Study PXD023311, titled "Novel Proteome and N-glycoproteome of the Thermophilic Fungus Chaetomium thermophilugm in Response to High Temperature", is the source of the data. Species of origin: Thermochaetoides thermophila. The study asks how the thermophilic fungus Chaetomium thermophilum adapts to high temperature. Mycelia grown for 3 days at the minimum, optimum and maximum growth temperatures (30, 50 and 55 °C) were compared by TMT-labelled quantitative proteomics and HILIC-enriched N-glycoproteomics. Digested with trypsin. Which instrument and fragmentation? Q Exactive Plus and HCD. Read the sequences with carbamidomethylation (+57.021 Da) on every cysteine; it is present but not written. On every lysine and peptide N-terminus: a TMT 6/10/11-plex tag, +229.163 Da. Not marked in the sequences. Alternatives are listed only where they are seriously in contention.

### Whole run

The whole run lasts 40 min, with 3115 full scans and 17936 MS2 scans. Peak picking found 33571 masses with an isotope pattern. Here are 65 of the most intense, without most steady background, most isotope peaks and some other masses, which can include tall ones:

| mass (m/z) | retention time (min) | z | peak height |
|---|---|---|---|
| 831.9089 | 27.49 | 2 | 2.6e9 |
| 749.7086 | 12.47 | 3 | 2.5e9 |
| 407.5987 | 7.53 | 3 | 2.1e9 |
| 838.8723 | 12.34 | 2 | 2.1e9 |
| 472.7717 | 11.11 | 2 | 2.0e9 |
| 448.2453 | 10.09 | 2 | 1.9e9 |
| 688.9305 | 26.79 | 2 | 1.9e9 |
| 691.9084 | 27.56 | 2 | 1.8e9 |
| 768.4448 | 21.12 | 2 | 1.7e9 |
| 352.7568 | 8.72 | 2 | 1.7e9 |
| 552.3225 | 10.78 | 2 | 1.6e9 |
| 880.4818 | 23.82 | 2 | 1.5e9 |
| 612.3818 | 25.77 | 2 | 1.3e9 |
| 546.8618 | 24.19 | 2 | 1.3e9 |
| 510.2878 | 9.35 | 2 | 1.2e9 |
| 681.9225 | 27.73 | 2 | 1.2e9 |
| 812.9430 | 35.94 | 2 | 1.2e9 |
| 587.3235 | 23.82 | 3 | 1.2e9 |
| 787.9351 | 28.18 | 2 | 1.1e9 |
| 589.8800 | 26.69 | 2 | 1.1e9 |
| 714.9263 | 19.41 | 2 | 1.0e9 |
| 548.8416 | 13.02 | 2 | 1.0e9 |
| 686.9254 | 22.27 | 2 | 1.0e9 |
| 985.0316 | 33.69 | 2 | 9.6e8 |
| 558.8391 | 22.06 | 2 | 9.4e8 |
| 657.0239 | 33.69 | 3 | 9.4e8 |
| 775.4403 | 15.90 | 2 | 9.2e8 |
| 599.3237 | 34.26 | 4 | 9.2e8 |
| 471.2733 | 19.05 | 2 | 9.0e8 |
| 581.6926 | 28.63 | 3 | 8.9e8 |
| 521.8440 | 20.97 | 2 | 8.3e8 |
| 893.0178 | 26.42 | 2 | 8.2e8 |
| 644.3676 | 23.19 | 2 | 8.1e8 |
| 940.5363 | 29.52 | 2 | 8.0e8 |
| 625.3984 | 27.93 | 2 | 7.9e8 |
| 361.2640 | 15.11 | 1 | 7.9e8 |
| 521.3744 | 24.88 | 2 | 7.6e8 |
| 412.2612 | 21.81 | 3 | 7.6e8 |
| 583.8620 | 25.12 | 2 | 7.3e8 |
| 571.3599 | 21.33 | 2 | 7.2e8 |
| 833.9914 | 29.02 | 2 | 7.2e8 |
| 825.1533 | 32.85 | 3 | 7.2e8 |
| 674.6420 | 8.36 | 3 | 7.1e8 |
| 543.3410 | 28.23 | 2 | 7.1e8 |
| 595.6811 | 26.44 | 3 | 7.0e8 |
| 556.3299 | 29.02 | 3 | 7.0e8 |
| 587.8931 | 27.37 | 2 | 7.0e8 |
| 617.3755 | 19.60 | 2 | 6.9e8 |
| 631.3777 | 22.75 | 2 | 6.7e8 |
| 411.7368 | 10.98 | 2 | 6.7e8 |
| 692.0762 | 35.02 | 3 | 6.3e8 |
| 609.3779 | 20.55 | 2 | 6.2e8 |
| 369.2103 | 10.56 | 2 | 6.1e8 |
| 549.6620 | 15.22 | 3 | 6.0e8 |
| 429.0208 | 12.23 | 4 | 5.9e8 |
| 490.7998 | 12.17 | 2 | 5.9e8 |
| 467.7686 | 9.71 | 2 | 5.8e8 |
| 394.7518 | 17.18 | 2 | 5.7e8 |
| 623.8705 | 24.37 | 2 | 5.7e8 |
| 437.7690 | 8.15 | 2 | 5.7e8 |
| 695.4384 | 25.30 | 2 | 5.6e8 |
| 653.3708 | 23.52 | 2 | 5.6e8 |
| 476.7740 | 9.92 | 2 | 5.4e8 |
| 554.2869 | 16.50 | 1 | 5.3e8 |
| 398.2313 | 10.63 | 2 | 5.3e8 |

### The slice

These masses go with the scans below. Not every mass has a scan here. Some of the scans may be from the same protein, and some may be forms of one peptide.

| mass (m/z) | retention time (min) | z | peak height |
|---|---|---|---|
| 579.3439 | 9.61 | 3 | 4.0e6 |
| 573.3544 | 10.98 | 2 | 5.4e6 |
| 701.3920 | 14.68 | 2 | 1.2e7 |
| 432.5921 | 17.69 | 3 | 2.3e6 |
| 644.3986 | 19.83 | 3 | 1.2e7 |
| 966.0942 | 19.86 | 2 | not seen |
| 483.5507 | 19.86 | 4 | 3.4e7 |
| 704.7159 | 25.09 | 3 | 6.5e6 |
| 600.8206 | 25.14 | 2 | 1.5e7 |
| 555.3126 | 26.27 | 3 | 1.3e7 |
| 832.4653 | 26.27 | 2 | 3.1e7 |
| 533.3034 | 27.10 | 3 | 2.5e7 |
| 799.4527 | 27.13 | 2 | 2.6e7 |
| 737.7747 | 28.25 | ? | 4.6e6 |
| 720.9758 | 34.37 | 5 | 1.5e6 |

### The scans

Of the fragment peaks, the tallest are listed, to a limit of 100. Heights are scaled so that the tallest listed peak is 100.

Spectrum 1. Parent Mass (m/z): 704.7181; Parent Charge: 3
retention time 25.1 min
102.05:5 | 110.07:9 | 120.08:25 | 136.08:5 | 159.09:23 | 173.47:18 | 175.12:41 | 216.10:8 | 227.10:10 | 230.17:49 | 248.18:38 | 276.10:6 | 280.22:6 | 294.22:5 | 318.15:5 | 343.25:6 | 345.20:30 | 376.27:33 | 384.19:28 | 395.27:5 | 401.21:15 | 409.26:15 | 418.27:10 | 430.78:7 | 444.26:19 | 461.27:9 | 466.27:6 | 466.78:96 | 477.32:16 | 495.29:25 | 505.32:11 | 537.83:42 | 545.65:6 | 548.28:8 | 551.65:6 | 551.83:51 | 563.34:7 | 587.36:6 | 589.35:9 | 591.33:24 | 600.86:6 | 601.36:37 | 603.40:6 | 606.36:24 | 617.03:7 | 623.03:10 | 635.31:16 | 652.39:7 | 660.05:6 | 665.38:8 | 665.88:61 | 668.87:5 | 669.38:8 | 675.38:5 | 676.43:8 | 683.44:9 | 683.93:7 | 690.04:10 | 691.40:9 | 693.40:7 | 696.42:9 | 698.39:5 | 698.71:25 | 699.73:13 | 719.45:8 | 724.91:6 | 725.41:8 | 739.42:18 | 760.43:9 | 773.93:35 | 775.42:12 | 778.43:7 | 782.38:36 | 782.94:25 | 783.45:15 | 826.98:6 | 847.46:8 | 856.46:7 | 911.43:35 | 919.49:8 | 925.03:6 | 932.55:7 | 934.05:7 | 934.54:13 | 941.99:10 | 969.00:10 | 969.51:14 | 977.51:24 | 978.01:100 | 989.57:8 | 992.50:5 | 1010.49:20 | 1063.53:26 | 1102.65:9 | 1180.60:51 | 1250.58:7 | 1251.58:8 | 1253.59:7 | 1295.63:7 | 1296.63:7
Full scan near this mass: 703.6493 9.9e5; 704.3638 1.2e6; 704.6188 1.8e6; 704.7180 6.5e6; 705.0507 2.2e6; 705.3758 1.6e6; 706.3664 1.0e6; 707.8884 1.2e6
Candidates:
1. KTEDGLVEFSFPER (prob. 99%)
From: Acyltransferase-like protein (CTHT_0068560, G0SH37, Chaetomium thermophilum)
Fragment ions:
immonium E 102.05
immonium F 120.08
y1 175.12
internal-PE 227.10
cleaved tag 230.17
b1^2+ 294.22
y3-17 384.19
y3 401.21
b3^2+ 409.26
b4^2+ 466.78
b5^2+ 495.29
y4 548.28
b6^2+ 551.83
b7^2+ 601.36
y5 635.31
b8^2+ 665.88
prec-18^3+ 698.71
b9^2+ 739.42
b10-18^2+ 773.93
y6 782.38
b10^2+ 782.94
b11-18^2+ 847.46
b11^2+ 856.46
y7 911.43
b4 932.55
b13^2+ 969.51
b5 989.57
y8 1010.49
b6 1102.65
y10 1180.60
y11 1295.63
y11 isotope 1296.63

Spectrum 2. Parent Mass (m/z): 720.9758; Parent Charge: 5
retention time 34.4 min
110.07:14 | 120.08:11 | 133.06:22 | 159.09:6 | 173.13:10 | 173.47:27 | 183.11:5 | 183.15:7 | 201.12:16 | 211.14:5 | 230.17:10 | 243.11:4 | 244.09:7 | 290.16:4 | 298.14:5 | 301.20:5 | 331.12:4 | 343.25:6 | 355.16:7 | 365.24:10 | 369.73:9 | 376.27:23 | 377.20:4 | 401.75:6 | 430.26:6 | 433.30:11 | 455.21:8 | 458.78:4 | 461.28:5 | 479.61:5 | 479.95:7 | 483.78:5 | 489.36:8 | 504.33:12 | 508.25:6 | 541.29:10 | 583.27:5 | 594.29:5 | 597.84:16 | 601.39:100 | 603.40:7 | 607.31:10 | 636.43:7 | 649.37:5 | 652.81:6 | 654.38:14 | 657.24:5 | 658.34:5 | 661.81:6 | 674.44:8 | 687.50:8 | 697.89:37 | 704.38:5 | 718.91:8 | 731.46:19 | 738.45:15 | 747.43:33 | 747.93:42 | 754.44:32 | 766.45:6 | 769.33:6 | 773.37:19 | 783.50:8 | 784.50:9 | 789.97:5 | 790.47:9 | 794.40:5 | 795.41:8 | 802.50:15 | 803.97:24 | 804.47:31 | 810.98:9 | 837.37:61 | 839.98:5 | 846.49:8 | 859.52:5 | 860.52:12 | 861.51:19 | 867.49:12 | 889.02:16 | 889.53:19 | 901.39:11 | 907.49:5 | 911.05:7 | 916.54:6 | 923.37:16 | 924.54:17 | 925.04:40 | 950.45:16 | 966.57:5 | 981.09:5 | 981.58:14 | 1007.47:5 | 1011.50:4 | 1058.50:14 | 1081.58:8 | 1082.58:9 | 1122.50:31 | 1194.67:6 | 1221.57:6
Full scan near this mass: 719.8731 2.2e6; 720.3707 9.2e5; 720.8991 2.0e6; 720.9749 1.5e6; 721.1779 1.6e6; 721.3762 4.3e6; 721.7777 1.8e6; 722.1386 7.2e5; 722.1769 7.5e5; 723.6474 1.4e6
Candidates:
1. M[+15.9949]MVDDIGDVTVTNDGATILSLLDVEHPAGK (prob. 85%)
2. MM[+15.9949]VDDIGDVTVTNDGATILSLLDVEHPAGK (prob. 15%)
Too few site-determining ions to place the modification firmly.
From: T-complex protein 1 subunit alpha (CTHT_0036130, G0S7A2, Chaetomium thermophilum)
Fragment ions (first sequence):
immonium H 110.07
internal-VT-28 173.13
internal-VT-18 183.11
internal-VT 201.12
cleaved tag 230.17
internal-DGA 244.09
y4^2+ 301.20
internal-TND 331.12
y5^2+ 369.73
y1 376.27
b1 377.20
y2 433.30
y7^2+ 483.78
y3 504.33
b2 508.25
y8^2+ 541.29
y9^2+ 597.84
y4 601.39
b3 607.31
y10^2+ 654.38
b4-64 658.34
y11^2+ 697.89
y5 738.45
y12^2+ 754.44
b5-64 773.37
y13^2+ 810.98
b5 837.37
y14^2+ 861.51
y6 867.49
b6 950.45
b7 1007.47
b8-64 1058.50
y8 1081.58
y8 isotope 1082.58
b8 1122.50
y9 1194.67
b9 1221.57

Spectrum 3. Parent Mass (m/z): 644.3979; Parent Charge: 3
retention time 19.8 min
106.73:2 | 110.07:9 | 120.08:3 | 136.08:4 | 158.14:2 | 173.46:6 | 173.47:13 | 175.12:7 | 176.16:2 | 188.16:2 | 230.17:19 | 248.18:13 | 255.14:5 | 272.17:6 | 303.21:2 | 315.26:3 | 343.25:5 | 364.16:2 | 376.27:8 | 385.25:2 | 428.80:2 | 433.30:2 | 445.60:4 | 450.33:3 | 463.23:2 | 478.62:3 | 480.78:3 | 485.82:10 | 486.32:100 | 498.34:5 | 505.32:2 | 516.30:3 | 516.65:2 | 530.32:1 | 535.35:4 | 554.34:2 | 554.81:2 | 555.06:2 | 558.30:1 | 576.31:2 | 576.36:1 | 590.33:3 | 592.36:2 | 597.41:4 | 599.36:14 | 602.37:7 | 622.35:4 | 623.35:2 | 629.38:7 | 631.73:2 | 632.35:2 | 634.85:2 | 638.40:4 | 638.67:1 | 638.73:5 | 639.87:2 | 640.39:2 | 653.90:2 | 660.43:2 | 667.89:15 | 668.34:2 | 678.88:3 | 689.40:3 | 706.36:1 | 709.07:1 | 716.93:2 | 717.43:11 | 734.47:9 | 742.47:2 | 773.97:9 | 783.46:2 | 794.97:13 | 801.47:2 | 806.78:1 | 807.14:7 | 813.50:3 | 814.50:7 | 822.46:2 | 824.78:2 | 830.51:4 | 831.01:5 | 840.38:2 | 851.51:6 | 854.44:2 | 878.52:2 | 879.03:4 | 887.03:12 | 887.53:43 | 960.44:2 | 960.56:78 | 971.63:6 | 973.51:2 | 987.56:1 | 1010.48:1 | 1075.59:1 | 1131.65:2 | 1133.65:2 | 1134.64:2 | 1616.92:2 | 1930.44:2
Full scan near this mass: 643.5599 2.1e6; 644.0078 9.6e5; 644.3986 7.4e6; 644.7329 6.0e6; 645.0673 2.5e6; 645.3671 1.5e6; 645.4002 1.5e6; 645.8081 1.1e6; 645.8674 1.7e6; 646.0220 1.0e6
Candidates:
1. IGVKDPEHVLLPR (prob. 99%)
From: Acyltransferase-like protein (CTHT_0068560, G0SH37, Chaetomium thermophilum)
Fragment ions:
immonium H 110.07
y1 175.12
cleaved tag 230.17
y2-17 255.14
y2 272.17
a1 315.26
b1 343.25
internal-PEH 364.16
y3 385.25
b4^2+ 428.80
internal-PEHV 463.23
y8^2+ 480.78
b5^2+ 486.32
y4 498.34
y12^3+ 530.32
internal-PEHVL 576.31
y5 597.41
b7^2+ 599.36
internal-GVKD 629.38
prec-18^3+ 638.40
prec-17^3+ 638.73
b8^2+ 667.89
internal-PEHVLL 689.40
y10^2+ 716.93
b9^2+ 717.43
y6 734.47
b10^2+ 773.97
y12^2+ 794.97
b11^2+ 830.51
b11^2+ isotope 831.01
y8 960.56
b5 971.63
y9 1075.59

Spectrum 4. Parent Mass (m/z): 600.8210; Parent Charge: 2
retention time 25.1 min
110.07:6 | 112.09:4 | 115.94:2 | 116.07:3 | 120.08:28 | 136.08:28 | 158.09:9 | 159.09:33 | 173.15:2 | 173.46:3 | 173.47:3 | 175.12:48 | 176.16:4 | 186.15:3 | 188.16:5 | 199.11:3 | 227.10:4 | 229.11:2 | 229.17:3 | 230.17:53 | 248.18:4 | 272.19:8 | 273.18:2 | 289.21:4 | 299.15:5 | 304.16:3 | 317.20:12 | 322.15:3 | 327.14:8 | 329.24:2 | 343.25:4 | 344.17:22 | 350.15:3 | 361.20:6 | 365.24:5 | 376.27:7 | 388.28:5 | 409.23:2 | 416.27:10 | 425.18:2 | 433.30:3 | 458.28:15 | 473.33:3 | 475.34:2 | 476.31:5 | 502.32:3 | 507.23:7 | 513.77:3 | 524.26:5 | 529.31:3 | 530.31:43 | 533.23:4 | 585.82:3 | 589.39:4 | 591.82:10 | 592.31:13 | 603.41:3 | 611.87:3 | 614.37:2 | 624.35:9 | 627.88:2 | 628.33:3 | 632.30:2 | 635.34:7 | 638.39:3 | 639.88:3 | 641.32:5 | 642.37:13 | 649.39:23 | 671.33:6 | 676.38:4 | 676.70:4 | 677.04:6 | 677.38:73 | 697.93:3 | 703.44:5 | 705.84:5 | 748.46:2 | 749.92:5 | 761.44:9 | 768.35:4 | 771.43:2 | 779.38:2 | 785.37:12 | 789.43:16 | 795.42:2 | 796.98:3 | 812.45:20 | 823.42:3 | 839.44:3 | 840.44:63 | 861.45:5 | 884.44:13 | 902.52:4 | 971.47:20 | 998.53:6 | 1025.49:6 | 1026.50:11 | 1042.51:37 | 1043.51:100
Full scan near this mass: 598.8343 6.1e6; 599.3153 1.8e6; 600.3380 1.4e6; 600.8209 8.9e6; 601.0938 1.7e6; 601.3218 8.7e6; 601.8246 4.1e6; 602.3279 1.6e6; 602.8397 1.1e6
Candidates:
1. SVNFYWR (prob. 99%)
From: Acyltransferase-like protein (CTHT_0068560, G0SH37, Chaetomium thermophilum)
Fragment ions:
immonium R-17 112.09
immonium F 120.08
immonium Y 136.08
y1-17 158.09
immonium W 159.09
y1 175.12
cleaved tag 230.17
a1 289.21
b1 317.20
internal-YW-28 322.15
y2-17 344.17
internal-YW 350.15
y2 361.20
a2 388.28
b2 416.27
internal-NFY 425.18
a3 502.32
y3-17 507.23
y3 524.26
b3 530.31
prec-18^2+ 591.82
prec-17^2+ 592.31
a4 649.39
y4 671.33
b4 677.38
y5-17 768.35
y5 785.37
a5 812.45
b5-17 823.42
b5 840.44
y6 884.44

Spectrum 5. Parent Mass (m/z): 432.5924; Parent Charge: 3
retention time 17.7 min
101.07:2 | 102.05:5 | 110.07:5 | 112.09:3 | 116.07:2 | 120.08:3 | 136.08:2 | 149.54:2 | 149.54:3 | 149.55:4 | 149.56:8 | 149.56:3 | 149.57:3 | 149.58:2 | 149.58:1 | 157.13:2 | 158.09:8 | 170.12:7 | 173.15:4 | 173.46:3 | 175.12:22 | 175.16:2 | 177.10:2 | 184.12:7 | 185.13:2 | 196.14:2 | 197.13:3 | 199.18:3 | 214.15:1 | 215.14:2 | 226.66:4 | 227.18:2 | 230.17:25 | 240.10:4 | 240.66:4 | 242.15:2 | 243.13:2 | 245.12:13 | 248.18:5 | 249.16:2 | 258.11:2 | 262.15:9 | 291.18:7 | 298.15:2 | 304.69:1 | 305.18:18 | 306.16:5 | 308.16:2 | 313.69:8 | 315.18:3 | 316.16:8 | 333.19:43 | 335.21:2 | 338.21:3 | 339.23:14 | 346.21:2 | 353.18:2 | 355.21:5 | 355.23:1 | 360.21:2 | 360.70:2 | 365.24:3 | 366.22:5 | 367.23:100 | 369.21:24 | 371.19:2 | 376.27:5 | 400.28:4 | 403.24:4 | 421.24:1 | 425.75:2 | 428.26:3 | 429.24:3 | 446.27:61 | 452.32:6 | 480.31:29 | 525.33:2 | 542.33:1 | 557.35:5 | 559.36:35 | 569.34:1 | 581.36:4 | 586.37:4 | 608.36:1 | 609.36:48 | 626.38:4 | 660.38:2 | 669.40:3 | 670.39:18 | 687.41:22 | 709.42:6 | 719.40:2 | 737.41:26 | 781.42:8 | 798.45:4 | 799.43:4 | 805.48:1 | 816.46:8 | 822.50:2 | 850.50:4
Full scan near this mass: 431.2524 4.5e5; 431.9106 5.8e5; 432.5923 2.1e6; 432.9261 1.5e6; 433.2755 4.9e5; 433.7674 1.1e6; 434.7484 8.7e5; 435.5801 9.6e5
Candidates:
1. HIEQLLASR (prob. 99%)
From: J domain-containing protein (CTHT_0060520, G0SF21, Chaetomium thermophilum)
Fragment ions:
immonium Q 101.07
immonium E 102.05
immonium H 110.07
immonium R-17 112.09
internal-LA-28 157.13
y1-17 158.09
y1 175.12
b1^2+ 184.12
internal-LA 185.13
internal-LL-28 199.18
internal-QL-28 214.15
internal-IE-28 215.14
internal-LL 227.18
cleaved tag 230.17
internal-EQ-18 240.10
b2^2+ 240.66
internal-QL 242.15
internal-IE 243.13
y2-17 245.12
internal-EQ 258.11
y2 262.15
b3^2+ 305.18
y3-18 315.18
y3-17 316.16
y3 333.19
y6-18^2+ 335.21
a1 339.23
internal-IEQ-18 353.18
internal-QLL 355.23
b4-18^2+ 360.21
b4-17^2+ 360.70
b1 367.23
b4^2+ 369.21
internal-IEQ 371.19
b5^2+ 425.75
y4-18 428.26
y4-17 429.24
y4 446.27
a2 452.32
b2 480.31
y5-17 542.33
y5 559.36
a3 581.36
b3 609.36
y6-18 669.40
y6-17 670.39
y6 687.41
a4 709.42
b4-18 719.40
b4 737.41
y7-18 798.45
y7-17 799.43
y7 816.46
a5 822.50
b5 850.50

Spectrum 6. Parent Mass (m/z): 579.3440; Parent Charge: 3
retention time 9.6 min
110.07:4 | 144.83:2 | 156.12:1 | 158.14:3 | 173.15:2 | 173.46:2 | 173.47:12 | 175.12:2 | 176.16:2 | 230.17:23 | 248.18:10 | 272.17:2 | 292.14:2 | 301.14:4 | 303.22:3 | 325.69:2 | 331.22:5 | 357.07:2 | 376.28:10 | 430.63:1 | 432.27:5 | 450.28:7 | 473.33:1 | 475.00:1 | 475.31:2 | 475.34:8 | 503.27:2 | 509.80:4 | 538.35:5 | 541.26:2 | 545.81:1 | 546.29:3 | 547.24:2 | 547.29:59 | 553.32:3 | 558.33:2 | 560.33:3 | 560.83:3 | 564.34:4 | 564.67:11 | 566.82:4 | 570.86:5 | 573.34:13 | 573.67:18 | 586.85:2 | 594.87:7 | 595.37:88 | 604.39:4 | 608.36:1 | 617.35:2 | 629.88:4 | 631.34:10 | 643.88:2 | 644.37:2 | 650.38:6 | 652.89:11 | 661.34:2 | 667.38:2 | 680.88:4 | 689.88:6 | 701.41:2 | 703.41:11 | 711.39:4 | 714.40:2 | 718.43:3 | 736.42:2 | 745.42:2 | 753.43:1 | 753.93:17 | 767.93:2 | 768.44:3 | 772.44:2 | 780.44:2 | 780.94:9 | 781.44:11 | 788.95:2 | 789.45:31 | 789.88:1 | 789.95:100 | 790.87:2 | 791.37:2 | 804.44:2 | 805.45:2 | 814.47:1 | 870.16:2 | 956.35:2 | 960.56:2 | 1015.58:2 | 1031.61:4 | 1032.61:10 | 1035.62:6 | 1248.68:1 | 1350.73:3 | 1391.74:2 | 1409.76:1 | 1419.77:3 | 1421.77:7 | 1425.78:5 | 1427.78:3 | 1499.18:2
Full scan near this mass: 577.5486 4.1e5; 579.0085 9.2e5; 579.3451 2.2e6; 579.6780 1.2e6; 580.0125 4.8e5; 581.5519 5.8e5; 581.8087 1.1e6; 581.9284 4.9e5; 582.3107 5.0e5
Candidates:
1. TTN[+0.9840]NKNEVK (prob. 98%)
From: T-complex protein 1 subunit alpha (CTHT_0036130, G0S7A2, Chaetomium thermophilum)
Fragment ions:
cleaved tag 230.17
a1 303.22
b1 331.22
y1 376.28
b2 432.27
y2 475.34
b5^2+ 509.80
y5^2+ 538.35
b3 547.29
b6^2+ 566.82
prec-18^3+ 573.34
prec-17^3+ 573.67
y6-17^2+ 586.85
y6^2+ 595.37
y3 604.39
b7^2+ 631.34
y7-18^2+ 643.88
y7-17^2+ 644.37
y7^2+ 652.89
b4 661.34
b8^2+ 680.88
y4-17 701.41
y8^2+ 703.41
y4 718.43

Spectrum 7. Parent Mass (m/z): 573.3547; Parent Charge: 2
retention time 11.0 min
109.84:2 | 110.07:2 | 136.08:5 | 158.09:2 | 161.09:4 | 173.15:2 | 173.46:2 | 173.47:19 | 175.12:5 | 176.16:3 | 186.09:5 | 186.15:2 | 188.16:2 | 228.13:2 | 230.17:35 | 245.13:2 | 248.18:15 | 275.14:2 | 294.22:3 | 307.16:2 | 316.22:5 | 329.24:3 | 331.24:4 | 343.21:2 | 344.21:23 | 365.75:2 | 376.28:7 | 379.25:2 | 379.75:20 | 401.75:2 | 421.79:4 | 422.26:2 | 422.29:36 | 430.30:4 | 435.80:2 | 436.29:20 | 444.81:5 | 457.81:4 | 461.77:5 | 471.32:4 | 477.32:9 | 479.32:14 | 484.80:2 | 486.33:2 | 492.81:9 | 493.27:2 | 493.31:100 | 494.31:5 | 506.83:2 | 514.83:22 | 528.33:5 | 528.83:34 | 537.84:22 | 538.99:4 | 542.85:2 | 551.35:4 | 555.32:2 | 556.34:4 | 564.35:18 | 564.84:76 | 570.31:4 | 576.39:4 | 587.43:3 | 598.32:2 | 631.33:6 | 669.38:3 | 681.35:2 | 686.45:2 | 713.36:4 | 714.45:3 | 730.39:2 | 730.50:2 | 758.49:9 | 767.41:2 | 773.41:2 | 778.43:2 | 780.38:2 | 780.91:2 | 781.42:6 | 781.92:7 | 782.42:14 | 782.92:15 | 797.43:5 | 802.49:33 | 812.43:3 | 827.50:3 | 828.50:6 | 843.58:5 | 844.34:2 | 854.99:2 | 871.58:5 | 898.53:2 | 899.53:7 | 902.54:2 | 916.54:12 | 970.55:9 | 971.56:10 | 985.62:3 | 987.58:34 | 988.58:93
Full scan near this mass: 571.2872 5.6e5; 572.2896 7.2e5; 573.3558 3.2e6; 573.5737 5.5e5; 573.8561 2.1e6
Candidates: unknown

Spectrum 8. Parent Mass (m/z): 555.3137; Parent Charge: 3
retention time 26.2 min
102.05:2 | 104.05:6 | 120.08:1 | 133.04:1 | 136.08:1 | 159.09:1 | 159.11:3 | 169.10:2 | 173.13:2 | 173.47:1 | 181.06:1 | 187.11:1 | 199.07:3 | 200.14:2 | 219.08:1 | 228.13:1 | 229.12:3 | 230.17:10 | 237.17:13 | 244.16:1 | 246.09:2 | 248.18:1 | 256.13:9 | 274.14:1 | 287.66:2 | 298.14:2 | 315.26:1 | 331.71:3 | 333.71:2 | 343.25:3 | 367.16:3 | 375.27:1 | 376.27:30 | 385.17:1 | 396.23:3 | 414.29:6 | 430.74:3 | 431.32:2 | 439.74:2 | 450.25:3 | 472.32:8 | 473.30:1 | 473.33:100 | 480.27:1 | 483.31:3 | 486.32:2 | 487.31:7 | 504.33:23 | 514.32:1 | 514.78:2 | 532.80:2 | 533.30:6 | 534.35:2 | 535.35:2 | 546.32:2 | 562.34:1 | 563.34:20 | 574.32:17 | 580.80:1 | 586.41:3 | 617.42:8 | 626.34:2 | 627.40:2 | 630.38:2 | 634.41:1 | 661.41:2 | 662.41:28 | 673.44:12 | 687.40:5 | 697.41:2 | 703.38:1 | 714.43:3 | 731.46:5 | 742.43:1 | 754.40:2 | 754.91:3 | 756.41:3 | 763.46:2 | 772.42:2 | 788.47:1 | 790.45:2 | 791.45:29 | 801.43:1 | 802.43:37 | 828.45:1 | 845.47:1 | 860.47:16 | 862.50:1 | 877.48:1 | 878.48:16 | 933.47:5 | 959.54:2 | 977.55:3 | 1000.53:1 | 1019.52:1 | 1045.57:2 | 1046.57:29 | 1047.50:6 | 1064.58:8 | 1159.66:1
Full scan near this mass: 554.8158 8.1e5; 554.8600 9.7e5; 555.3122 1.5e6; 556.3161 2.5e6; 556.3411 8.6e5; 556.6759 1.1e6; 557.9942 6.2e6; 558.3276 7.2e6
Candidates:
1. IACLDMNLQK (prob. 99%)
From: T-complex protein 1 subunit alpha (CTHT_0036130, G0S7A2, Chaetomium thermophilum)
Fragment ions:
immonium M 104.05
immonium C(cam) 133.04
cleaved tag 230.17
y2-17^2+ 244.16
a1 315.26
b1 343.25
y1 376.27
b2 414.29
y2-18 486.32
y2-17 487.31
y2 504.33
a3 546.32
b3 574.32
y3 617.42
b4 687.40
y4-17 714.43
y4 731.46
b5 802.43
y5-17 845.47
y5 862.50
b6 933.47

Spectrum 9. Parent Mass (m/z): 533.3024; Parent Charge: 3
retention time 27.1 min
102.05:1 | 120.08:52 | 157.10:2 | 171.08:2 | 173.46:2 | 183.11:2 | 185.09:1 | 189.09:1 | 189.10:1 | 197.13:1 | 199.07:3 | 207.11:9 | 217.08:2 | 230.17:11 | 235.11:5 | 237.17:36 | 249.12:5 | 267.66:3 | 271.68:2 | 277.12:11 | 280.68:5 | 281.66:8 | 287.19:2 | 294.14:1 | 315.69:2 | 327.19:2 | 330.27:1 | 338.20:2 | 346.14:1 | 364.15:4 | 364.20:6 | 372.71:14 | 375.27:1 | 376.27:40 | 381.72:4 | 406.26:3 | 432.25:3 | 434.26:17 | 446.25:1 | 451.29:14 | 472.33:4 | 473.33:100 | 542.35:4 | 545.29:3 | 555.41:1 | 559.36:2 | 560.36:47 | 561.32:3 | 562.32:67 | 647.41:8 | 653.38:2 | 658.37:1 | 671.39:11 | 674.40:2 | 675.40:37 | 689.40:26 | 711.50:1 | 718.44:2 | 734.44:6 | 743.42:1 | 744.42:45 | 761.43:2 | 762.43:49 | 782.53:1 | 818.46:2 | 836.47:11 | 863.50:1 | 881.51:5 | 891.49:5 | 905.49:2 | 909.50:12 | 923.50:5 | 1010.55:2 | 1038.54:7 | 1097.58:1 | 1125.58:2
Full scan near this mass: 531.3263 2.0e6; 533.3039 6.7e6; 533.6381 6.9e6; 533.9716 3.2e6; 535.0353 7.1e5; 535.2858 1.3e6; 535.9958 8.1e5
Candidates:
1. GFQLSFESPK (prob. 99%)
From: Dolichyl-diphosphooligosaccharide--protein glycosyltransferase subunit WBP1 (CTHT_0008130, G0RZZ1, Chaetomium thermophilum)
Fragment ions:
immonium E 102.05
immonium F 120.08
internal-SP-28 157.10
internal-SP 185.09
internal-ES-28 189.09
internal-ES-18 199.07
internal-SF-28 207.11
internal-ES 217.08
cleaved tag 230.17
internal-SF 235.11
y2^2+ 237.17
internal-FE-28 249.12
y3-18^2+ 271.68
internal-FE 277.12
y3^2+ 280.68
b1 287.19
internal-SFE-18 346.14
internal-SFE 364.15
y1 376.27
a2 406.26
b2 434.26
y2 473.33
y3-18 542.35
b3-17 545.29
y3 560.36
b3 562.32
a4 647.41
b4-17 658.37
y4-18 671.39
b4 675.40
y4 689.40
a5 734.44
b5-18 744.42
b5 762.43
y5-18 818.46
y5 836.47
a6 881.51
b6-18 891.49
y6-18 905.49
b6 909.50
y6 923.50
a7 1010.55
b7 1038.54
a8 1097.58
b8 1125.58

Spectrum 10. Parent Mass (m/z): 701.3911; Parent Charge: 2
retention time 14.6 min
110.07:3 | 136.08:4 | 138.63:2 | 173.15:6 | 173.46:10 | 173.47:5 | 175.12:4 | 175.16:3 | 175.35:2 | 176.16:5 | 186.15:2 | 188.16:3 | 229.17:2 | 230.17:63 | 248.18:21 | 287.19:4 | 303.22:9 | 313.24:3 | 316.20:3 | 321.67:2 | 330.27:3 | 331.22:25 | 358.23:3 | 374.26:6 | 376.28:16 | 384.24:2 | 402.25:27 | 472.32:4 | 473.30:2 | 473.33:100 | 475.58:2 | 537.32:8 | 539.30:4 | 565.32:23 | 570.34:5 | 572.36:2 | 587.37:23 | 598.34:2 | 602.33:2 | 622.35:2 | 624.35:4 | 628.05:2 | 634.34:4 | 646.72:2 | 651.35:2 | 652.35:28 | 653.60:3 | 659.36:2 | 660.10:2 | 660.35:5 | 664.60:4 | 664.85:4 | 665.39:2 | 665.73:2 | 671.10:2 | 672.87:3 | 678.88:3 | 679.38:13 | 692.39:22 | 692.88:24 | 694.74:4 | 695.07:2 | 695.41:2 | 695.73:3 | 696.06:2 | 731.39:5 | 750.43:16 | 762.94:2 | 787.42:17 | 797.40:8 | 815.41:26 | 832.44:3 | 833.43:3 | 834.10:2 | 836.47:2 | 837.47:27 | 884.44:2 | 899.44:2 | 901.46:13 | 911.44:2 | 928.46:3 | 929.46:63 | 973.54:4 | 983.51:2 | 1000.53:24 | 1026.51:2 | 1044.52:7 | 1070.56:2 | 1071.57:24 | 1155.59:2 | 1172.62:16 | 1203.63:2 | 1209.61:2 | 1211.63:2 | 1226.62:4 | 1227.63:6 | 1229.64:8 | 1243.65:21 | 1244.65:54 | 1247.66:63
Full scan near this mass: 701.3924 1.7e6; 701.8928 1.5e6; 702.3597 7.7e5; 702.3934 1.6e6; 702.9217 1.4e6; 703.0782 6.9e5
Candidates:
1. TAYSYNPK (prob. 99%)
From: Dolichyl-diphosphooligosaccharide--protein glycosyltransferase subunit WBP1 (CTHT_0008130, G0RZZ1, Chaetomium thermophilum)
Fragment ions:
immonium Y 136.08
cleaved tag 230.17
a1 303.22
b1 331.22
a2 374.26
y1 376.28
b2-18 384.24
b2 402.25
y2 473.33
a3 537.32
b3 565.32
y3-17 570.34
y3 587.37
a4 624.35
b4-18 634.34
b4 652.35
prec-18^2+ 692.39
prec-17^2+ 692.88
y4 750.43
a5 787.42
b5-18 797.40
b5 815.41
y5 837.47
a6 901.46
b6-18 911.44
b6 929.46
y6-17 983.51
y6 1000.53
b7 1026.51
y7 1071.57

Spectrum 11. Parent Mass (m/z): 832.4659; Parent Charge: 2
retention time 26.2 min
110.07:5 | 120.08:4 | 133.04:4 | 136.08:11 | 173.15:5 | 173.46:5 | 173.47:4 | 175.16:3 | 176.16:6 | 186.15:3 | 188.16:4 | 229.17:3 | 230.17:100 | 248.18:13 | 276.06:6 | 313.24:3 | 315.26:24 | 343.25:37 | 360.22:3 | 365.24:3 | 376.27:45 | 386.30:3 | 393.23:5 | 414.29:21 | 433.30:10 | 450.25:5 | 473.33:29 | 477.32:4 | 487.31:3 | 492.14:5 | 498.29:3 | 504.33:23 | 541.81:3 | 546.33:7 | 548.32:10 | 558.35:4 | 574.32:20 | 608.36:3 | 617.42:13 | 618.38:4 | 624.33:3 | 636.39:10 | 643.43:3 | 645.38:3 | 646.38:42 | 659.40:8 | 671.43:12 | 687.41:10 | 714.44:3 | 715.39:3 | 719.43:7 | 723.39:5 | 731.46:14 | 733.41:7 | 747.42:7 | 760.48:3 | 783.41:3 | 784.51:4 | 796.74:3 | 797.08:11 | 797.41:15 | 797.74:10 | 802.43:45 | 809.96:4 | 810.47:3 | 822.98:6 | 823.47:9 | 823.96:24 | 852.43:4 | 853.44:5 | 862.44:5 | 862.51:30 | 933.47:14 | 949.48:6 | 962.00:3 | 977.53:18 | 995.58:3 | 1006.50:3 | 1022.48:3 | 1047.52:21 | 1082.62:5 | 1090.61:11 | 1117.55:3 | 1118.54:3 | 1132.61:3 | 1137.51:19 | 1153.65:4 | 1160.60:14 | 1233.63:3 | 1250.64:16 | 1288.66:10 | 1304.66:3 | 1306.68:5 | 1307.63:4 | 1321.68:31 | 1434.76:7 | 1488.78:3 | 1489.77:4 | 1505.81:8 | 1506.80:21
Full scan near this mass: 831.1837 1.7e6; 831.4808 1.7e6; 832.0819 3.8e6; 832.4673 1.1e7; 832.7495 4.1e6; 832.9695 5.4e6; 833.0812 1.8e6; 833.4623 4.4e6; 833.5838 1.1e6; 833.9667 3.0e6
Same neutral mass as scan 8, at another charge and at about the same time. Recurring here: that scan's b3, b4, b5, b6, y1, y2, y3 and y4.
Candidates:
1. IACLDMNLQK (prob. 99%)
From: T-complex protein 1 subunit alpha (CTHT_0036130, G0S7A2, Chaetomium thermophilum)
Fragment ions:
immonium C(cam) 133.04
cleaved tag 230.17
a1 315.26
b1 343.25
y1 376.27
a2 386.30
b2 414.29
y2-17 487.31
y2 504.33
a3 546.33
b3 574.32
y3 617.42
b4 687.41
y4-17 714.44
y4 731.46
b5 802.43
prec-18^2+ 823.47
prec-17^2+ 823.96
b6 933.47
y6 977.53
b7 1047.52
y7 1090.61
a8 1132.61
b8 1160.60
y8-17 1233.63
y8 1250.64
b9 1288.66
y9-17 1304.66
y9 1321.68

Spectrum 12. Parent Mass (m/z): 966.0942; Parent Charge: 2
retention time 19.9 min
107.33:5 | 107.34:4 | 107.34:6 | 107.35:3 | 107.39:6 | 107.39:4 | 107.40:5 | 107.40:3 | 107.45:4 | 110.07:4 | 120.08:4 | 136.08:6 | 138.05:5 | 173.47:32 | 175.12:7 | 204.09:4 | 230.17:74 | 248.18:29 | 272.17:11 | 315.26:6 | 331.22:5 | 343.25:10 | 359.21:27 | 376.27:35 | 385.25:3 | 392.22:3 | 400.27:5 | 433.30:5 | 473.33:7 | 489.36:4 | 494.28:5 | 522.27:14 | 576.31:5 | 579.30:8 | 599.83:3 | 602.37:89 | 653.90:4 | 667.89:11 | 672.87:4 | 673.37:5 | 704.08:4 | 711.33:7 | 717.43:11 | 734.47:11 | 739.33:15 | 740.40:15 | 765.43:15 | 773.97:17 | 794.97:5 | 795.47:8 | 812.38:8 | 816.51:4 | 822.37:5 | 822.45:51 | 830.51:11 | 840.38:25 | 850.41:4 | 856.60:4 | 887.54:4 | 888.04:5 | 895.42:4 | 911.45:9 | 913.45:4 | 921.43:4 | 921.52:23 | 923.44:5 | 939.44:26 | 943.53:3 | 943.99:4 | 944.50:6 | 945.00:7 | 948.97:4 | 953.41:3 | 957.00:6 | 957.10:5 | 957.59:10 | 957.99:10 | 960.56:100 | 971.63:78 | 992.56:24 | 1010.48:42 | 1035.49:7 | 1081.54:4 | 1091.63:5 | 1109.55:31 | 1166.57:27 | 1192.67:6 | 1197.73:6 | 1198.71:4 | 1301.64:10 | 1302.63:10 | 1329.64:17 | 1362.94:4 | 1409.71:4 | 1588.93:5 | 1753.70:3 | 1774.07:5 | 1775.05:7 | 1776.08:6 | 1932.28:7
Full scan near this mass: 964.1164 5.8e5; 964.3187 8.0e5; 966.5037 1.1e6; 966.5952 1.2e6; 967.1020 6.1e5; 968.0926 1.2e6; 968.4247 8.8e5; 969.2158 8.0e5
Same neutral mass as scan 3, in a different charge state and at about the same time. Shared peaks include that scan's b10^2+, b11^2+, y1, y2, y3, y6, y8 and y12^2+.
Candidates:
1. IGVKDPEHVLLPR (prob. 99%)
From: Acyltransferase-like protein (CTHT_0068560, G0SH37, Chaetomium thermophilum)
Fragment ions:
immonium H 110.07
y1 175.12
cleaved tag 230.17
y2 272.17
a1 315.26
b1 343.25
y3 385.25
b2 400.27
internal-PEHVL 576.31
b8^2+ 667.89
b9^2+ 717.43
y6 734.47
b10^2+ 773.97
y12^2+ 794.97
y12^2+ isotope 795.47
b11^2+ 830.51
b4 856.60
y8-17 943.53
prec-17^2+ 957.59
y8 960.56
b5 971.63
b7 1197.73
y12 1588.93

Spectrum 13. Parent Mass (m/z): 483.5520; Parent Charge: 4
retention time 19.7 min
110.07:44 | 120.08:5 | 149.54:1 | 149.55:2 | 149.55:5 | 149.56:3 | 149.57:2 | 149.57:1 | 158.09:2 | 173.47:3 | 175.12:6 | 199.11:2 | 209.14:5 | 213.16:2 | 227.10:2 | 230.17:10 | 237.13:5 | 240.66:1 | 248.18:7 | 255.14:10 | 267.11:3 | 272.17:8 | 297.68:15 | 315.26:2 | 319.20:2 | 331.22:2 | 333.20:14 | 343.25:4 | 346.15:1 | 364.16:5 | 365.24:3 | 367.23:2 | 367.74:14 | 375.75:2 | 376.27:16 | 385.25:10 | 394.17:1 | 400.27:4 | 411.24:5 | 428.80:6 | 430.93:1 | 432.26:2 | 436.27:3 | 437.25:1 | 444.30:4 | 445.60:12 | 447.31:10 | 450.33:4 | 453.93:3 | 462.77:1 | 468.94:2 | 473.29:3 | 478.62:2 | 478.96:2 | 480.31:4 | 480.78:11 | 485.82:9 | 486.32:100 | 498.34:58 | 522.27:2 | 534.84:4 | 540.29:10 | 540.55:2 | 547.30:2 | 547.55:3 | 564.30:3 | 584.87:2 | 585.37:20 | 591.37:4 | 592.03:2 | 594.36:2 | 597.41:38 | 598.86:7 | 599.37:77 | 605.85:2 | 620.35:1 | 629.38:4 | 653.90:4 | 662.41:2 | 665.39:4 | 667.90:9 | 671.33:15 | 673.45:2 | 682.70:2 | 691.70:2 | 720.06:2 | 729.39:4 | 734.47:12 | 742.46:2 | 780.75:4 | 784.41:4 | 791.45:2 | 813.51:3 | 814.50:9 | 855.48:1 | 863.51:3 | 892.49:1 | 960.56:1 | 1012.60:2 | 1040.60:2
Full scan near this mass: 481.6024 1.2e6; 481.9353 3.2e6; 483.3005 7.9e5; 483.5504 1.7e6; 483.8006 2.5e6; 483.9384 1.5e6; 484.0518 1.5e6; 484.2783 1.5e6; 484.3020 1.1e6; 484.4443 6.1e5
The same neutral mass as scan 12, at another charge and at about the same time. Recurring here: scan 12's b1, b2, b8^2+, y1, y2, y3, y6 and y8.
Candidates:
1. IGVKDPEHVLLPR (prob. 99%)
From: Acyltransferase-like protein (CTHT_0068560, G0SH37, Chaetomium thermophilum)
Fragment ions:
immonium H 110.07
y1-17 158.09
y1 175.12
internal-PE-28 199.11
internal-HV-28 209.14
internal-VL 213.16
internal-PE 227.10
cleaved tag 230.17
internal-HV 237.13
y2-17 255.14
internal-EH 267.11
y2 272.17
a1 315.26
b1 343.25
internal-PEH-18 346.15
internal-PEH 364.16
y6^2+ 367.74
y3 385.25
b2 400.27
b4^2+ 428.80
y7^2+ 432.26
b8^3+ 445.60
internal-KD 473.29
b9^3+ 478.62
b9^3+ isotope 478.96
y8^2+ 480.78
b5^2+ 486.32
y4 498.34
b6^2+ 534.84
y5 597.41
b7^2+ 599.37
internal-GVKD 629.38
b8^2+ 667.90
y6 734.47
y7 863.51
y8 960.56

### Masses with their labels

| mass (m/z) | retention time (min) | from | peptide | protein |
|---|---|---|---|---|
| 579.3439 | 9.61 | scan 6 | TTN[+0.9840]NKNEVK | T-complex protein 1 subunit alpha (G0S7A2) |
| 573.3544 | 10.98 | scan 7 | unassigned | - |
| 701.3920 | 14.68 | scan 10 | TAYSYNPK | Dolichyl-diphosphooligosaccharide--protein glycosyltransferase subunit WBP1 (G0RZZ1) |
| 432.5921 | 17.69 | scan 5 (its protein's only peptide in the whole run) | HIEQLLASR | J domain-containing protein (G0SF21) (rests on one peptide) |
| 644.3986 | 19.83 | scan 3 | IGVKDPEHVLLPR | Acyltransferase-like protein (G0SH37) |
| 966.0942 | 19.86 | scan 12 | IGVKDPEHVLLPR | Acyltransferase-like protein (G0SH37) |
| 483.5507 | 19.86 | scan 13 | IGVKDPEHVLLPR | Acyltransferase-like protein (G0SH37) |
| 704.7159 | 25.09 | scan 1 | KTEDGLVEFSFPER | Acyltransferase-like protein (G0SH37) |
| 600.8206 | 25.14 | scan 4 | SVNFYWR | Acyltransferase-like protein (G0SH37) |
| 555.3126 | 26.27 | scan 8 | IACLDMNLQK | T-complex protein 1 subunit alpha (G0S7A2) |
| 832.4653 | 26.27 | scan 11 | IACLDMNLQK | T-complex protein 1 subunit alpha (G0S7A2) |
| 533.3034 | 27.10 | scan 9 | GFQLSFESPK | Dolichyl-diphosphooligosaccharide--protein glycosyltransferase subunit WBP1 (G0RZZ1) |
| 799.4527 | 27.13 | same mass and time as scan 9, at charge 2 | GFQLSFESPK | Dolichyl-diphosphooligosaccharide--protein glycosyltransferase subunit WBP1 (G0RZZ1) |
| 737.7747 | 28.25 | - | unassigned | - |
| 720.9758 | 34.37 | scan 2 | M[+15.9949]MVDDIGDVTVTNDGATILSLLDVEHPAGK (site uncertain) | T-complex protein 1 subunit alpha (G0S7A2) |

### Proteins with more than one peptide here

- Scans 1, 3, 4, 12 and 13: 3 peptides of Acyltransferase-like protein (CTHT_0068560, G0SH37, Chaetomium thermophilum). These scans cover residues 120-133, 250-262 and 314-320 of its 416 residues.
- Scans 2, 6, 8 and 11: 3 peptides of T-complex protein 1 subunit alpha (CTHT_0036130, G0S7A2, Chaetomium thermophilum). These scans cover residues 52-81, 189-197 and 242-251 of its 566 residues.
- Scans 9 and 10: 2 peptides of Dolichyl-diphosphooligosaccharide--protein glycosyltransferase subunit WBP1 (CTHT_0008130, G0RZZ1, Chaetomium thermophilum). These scans cover residues 56-65 and 216-223 of its 476 residues.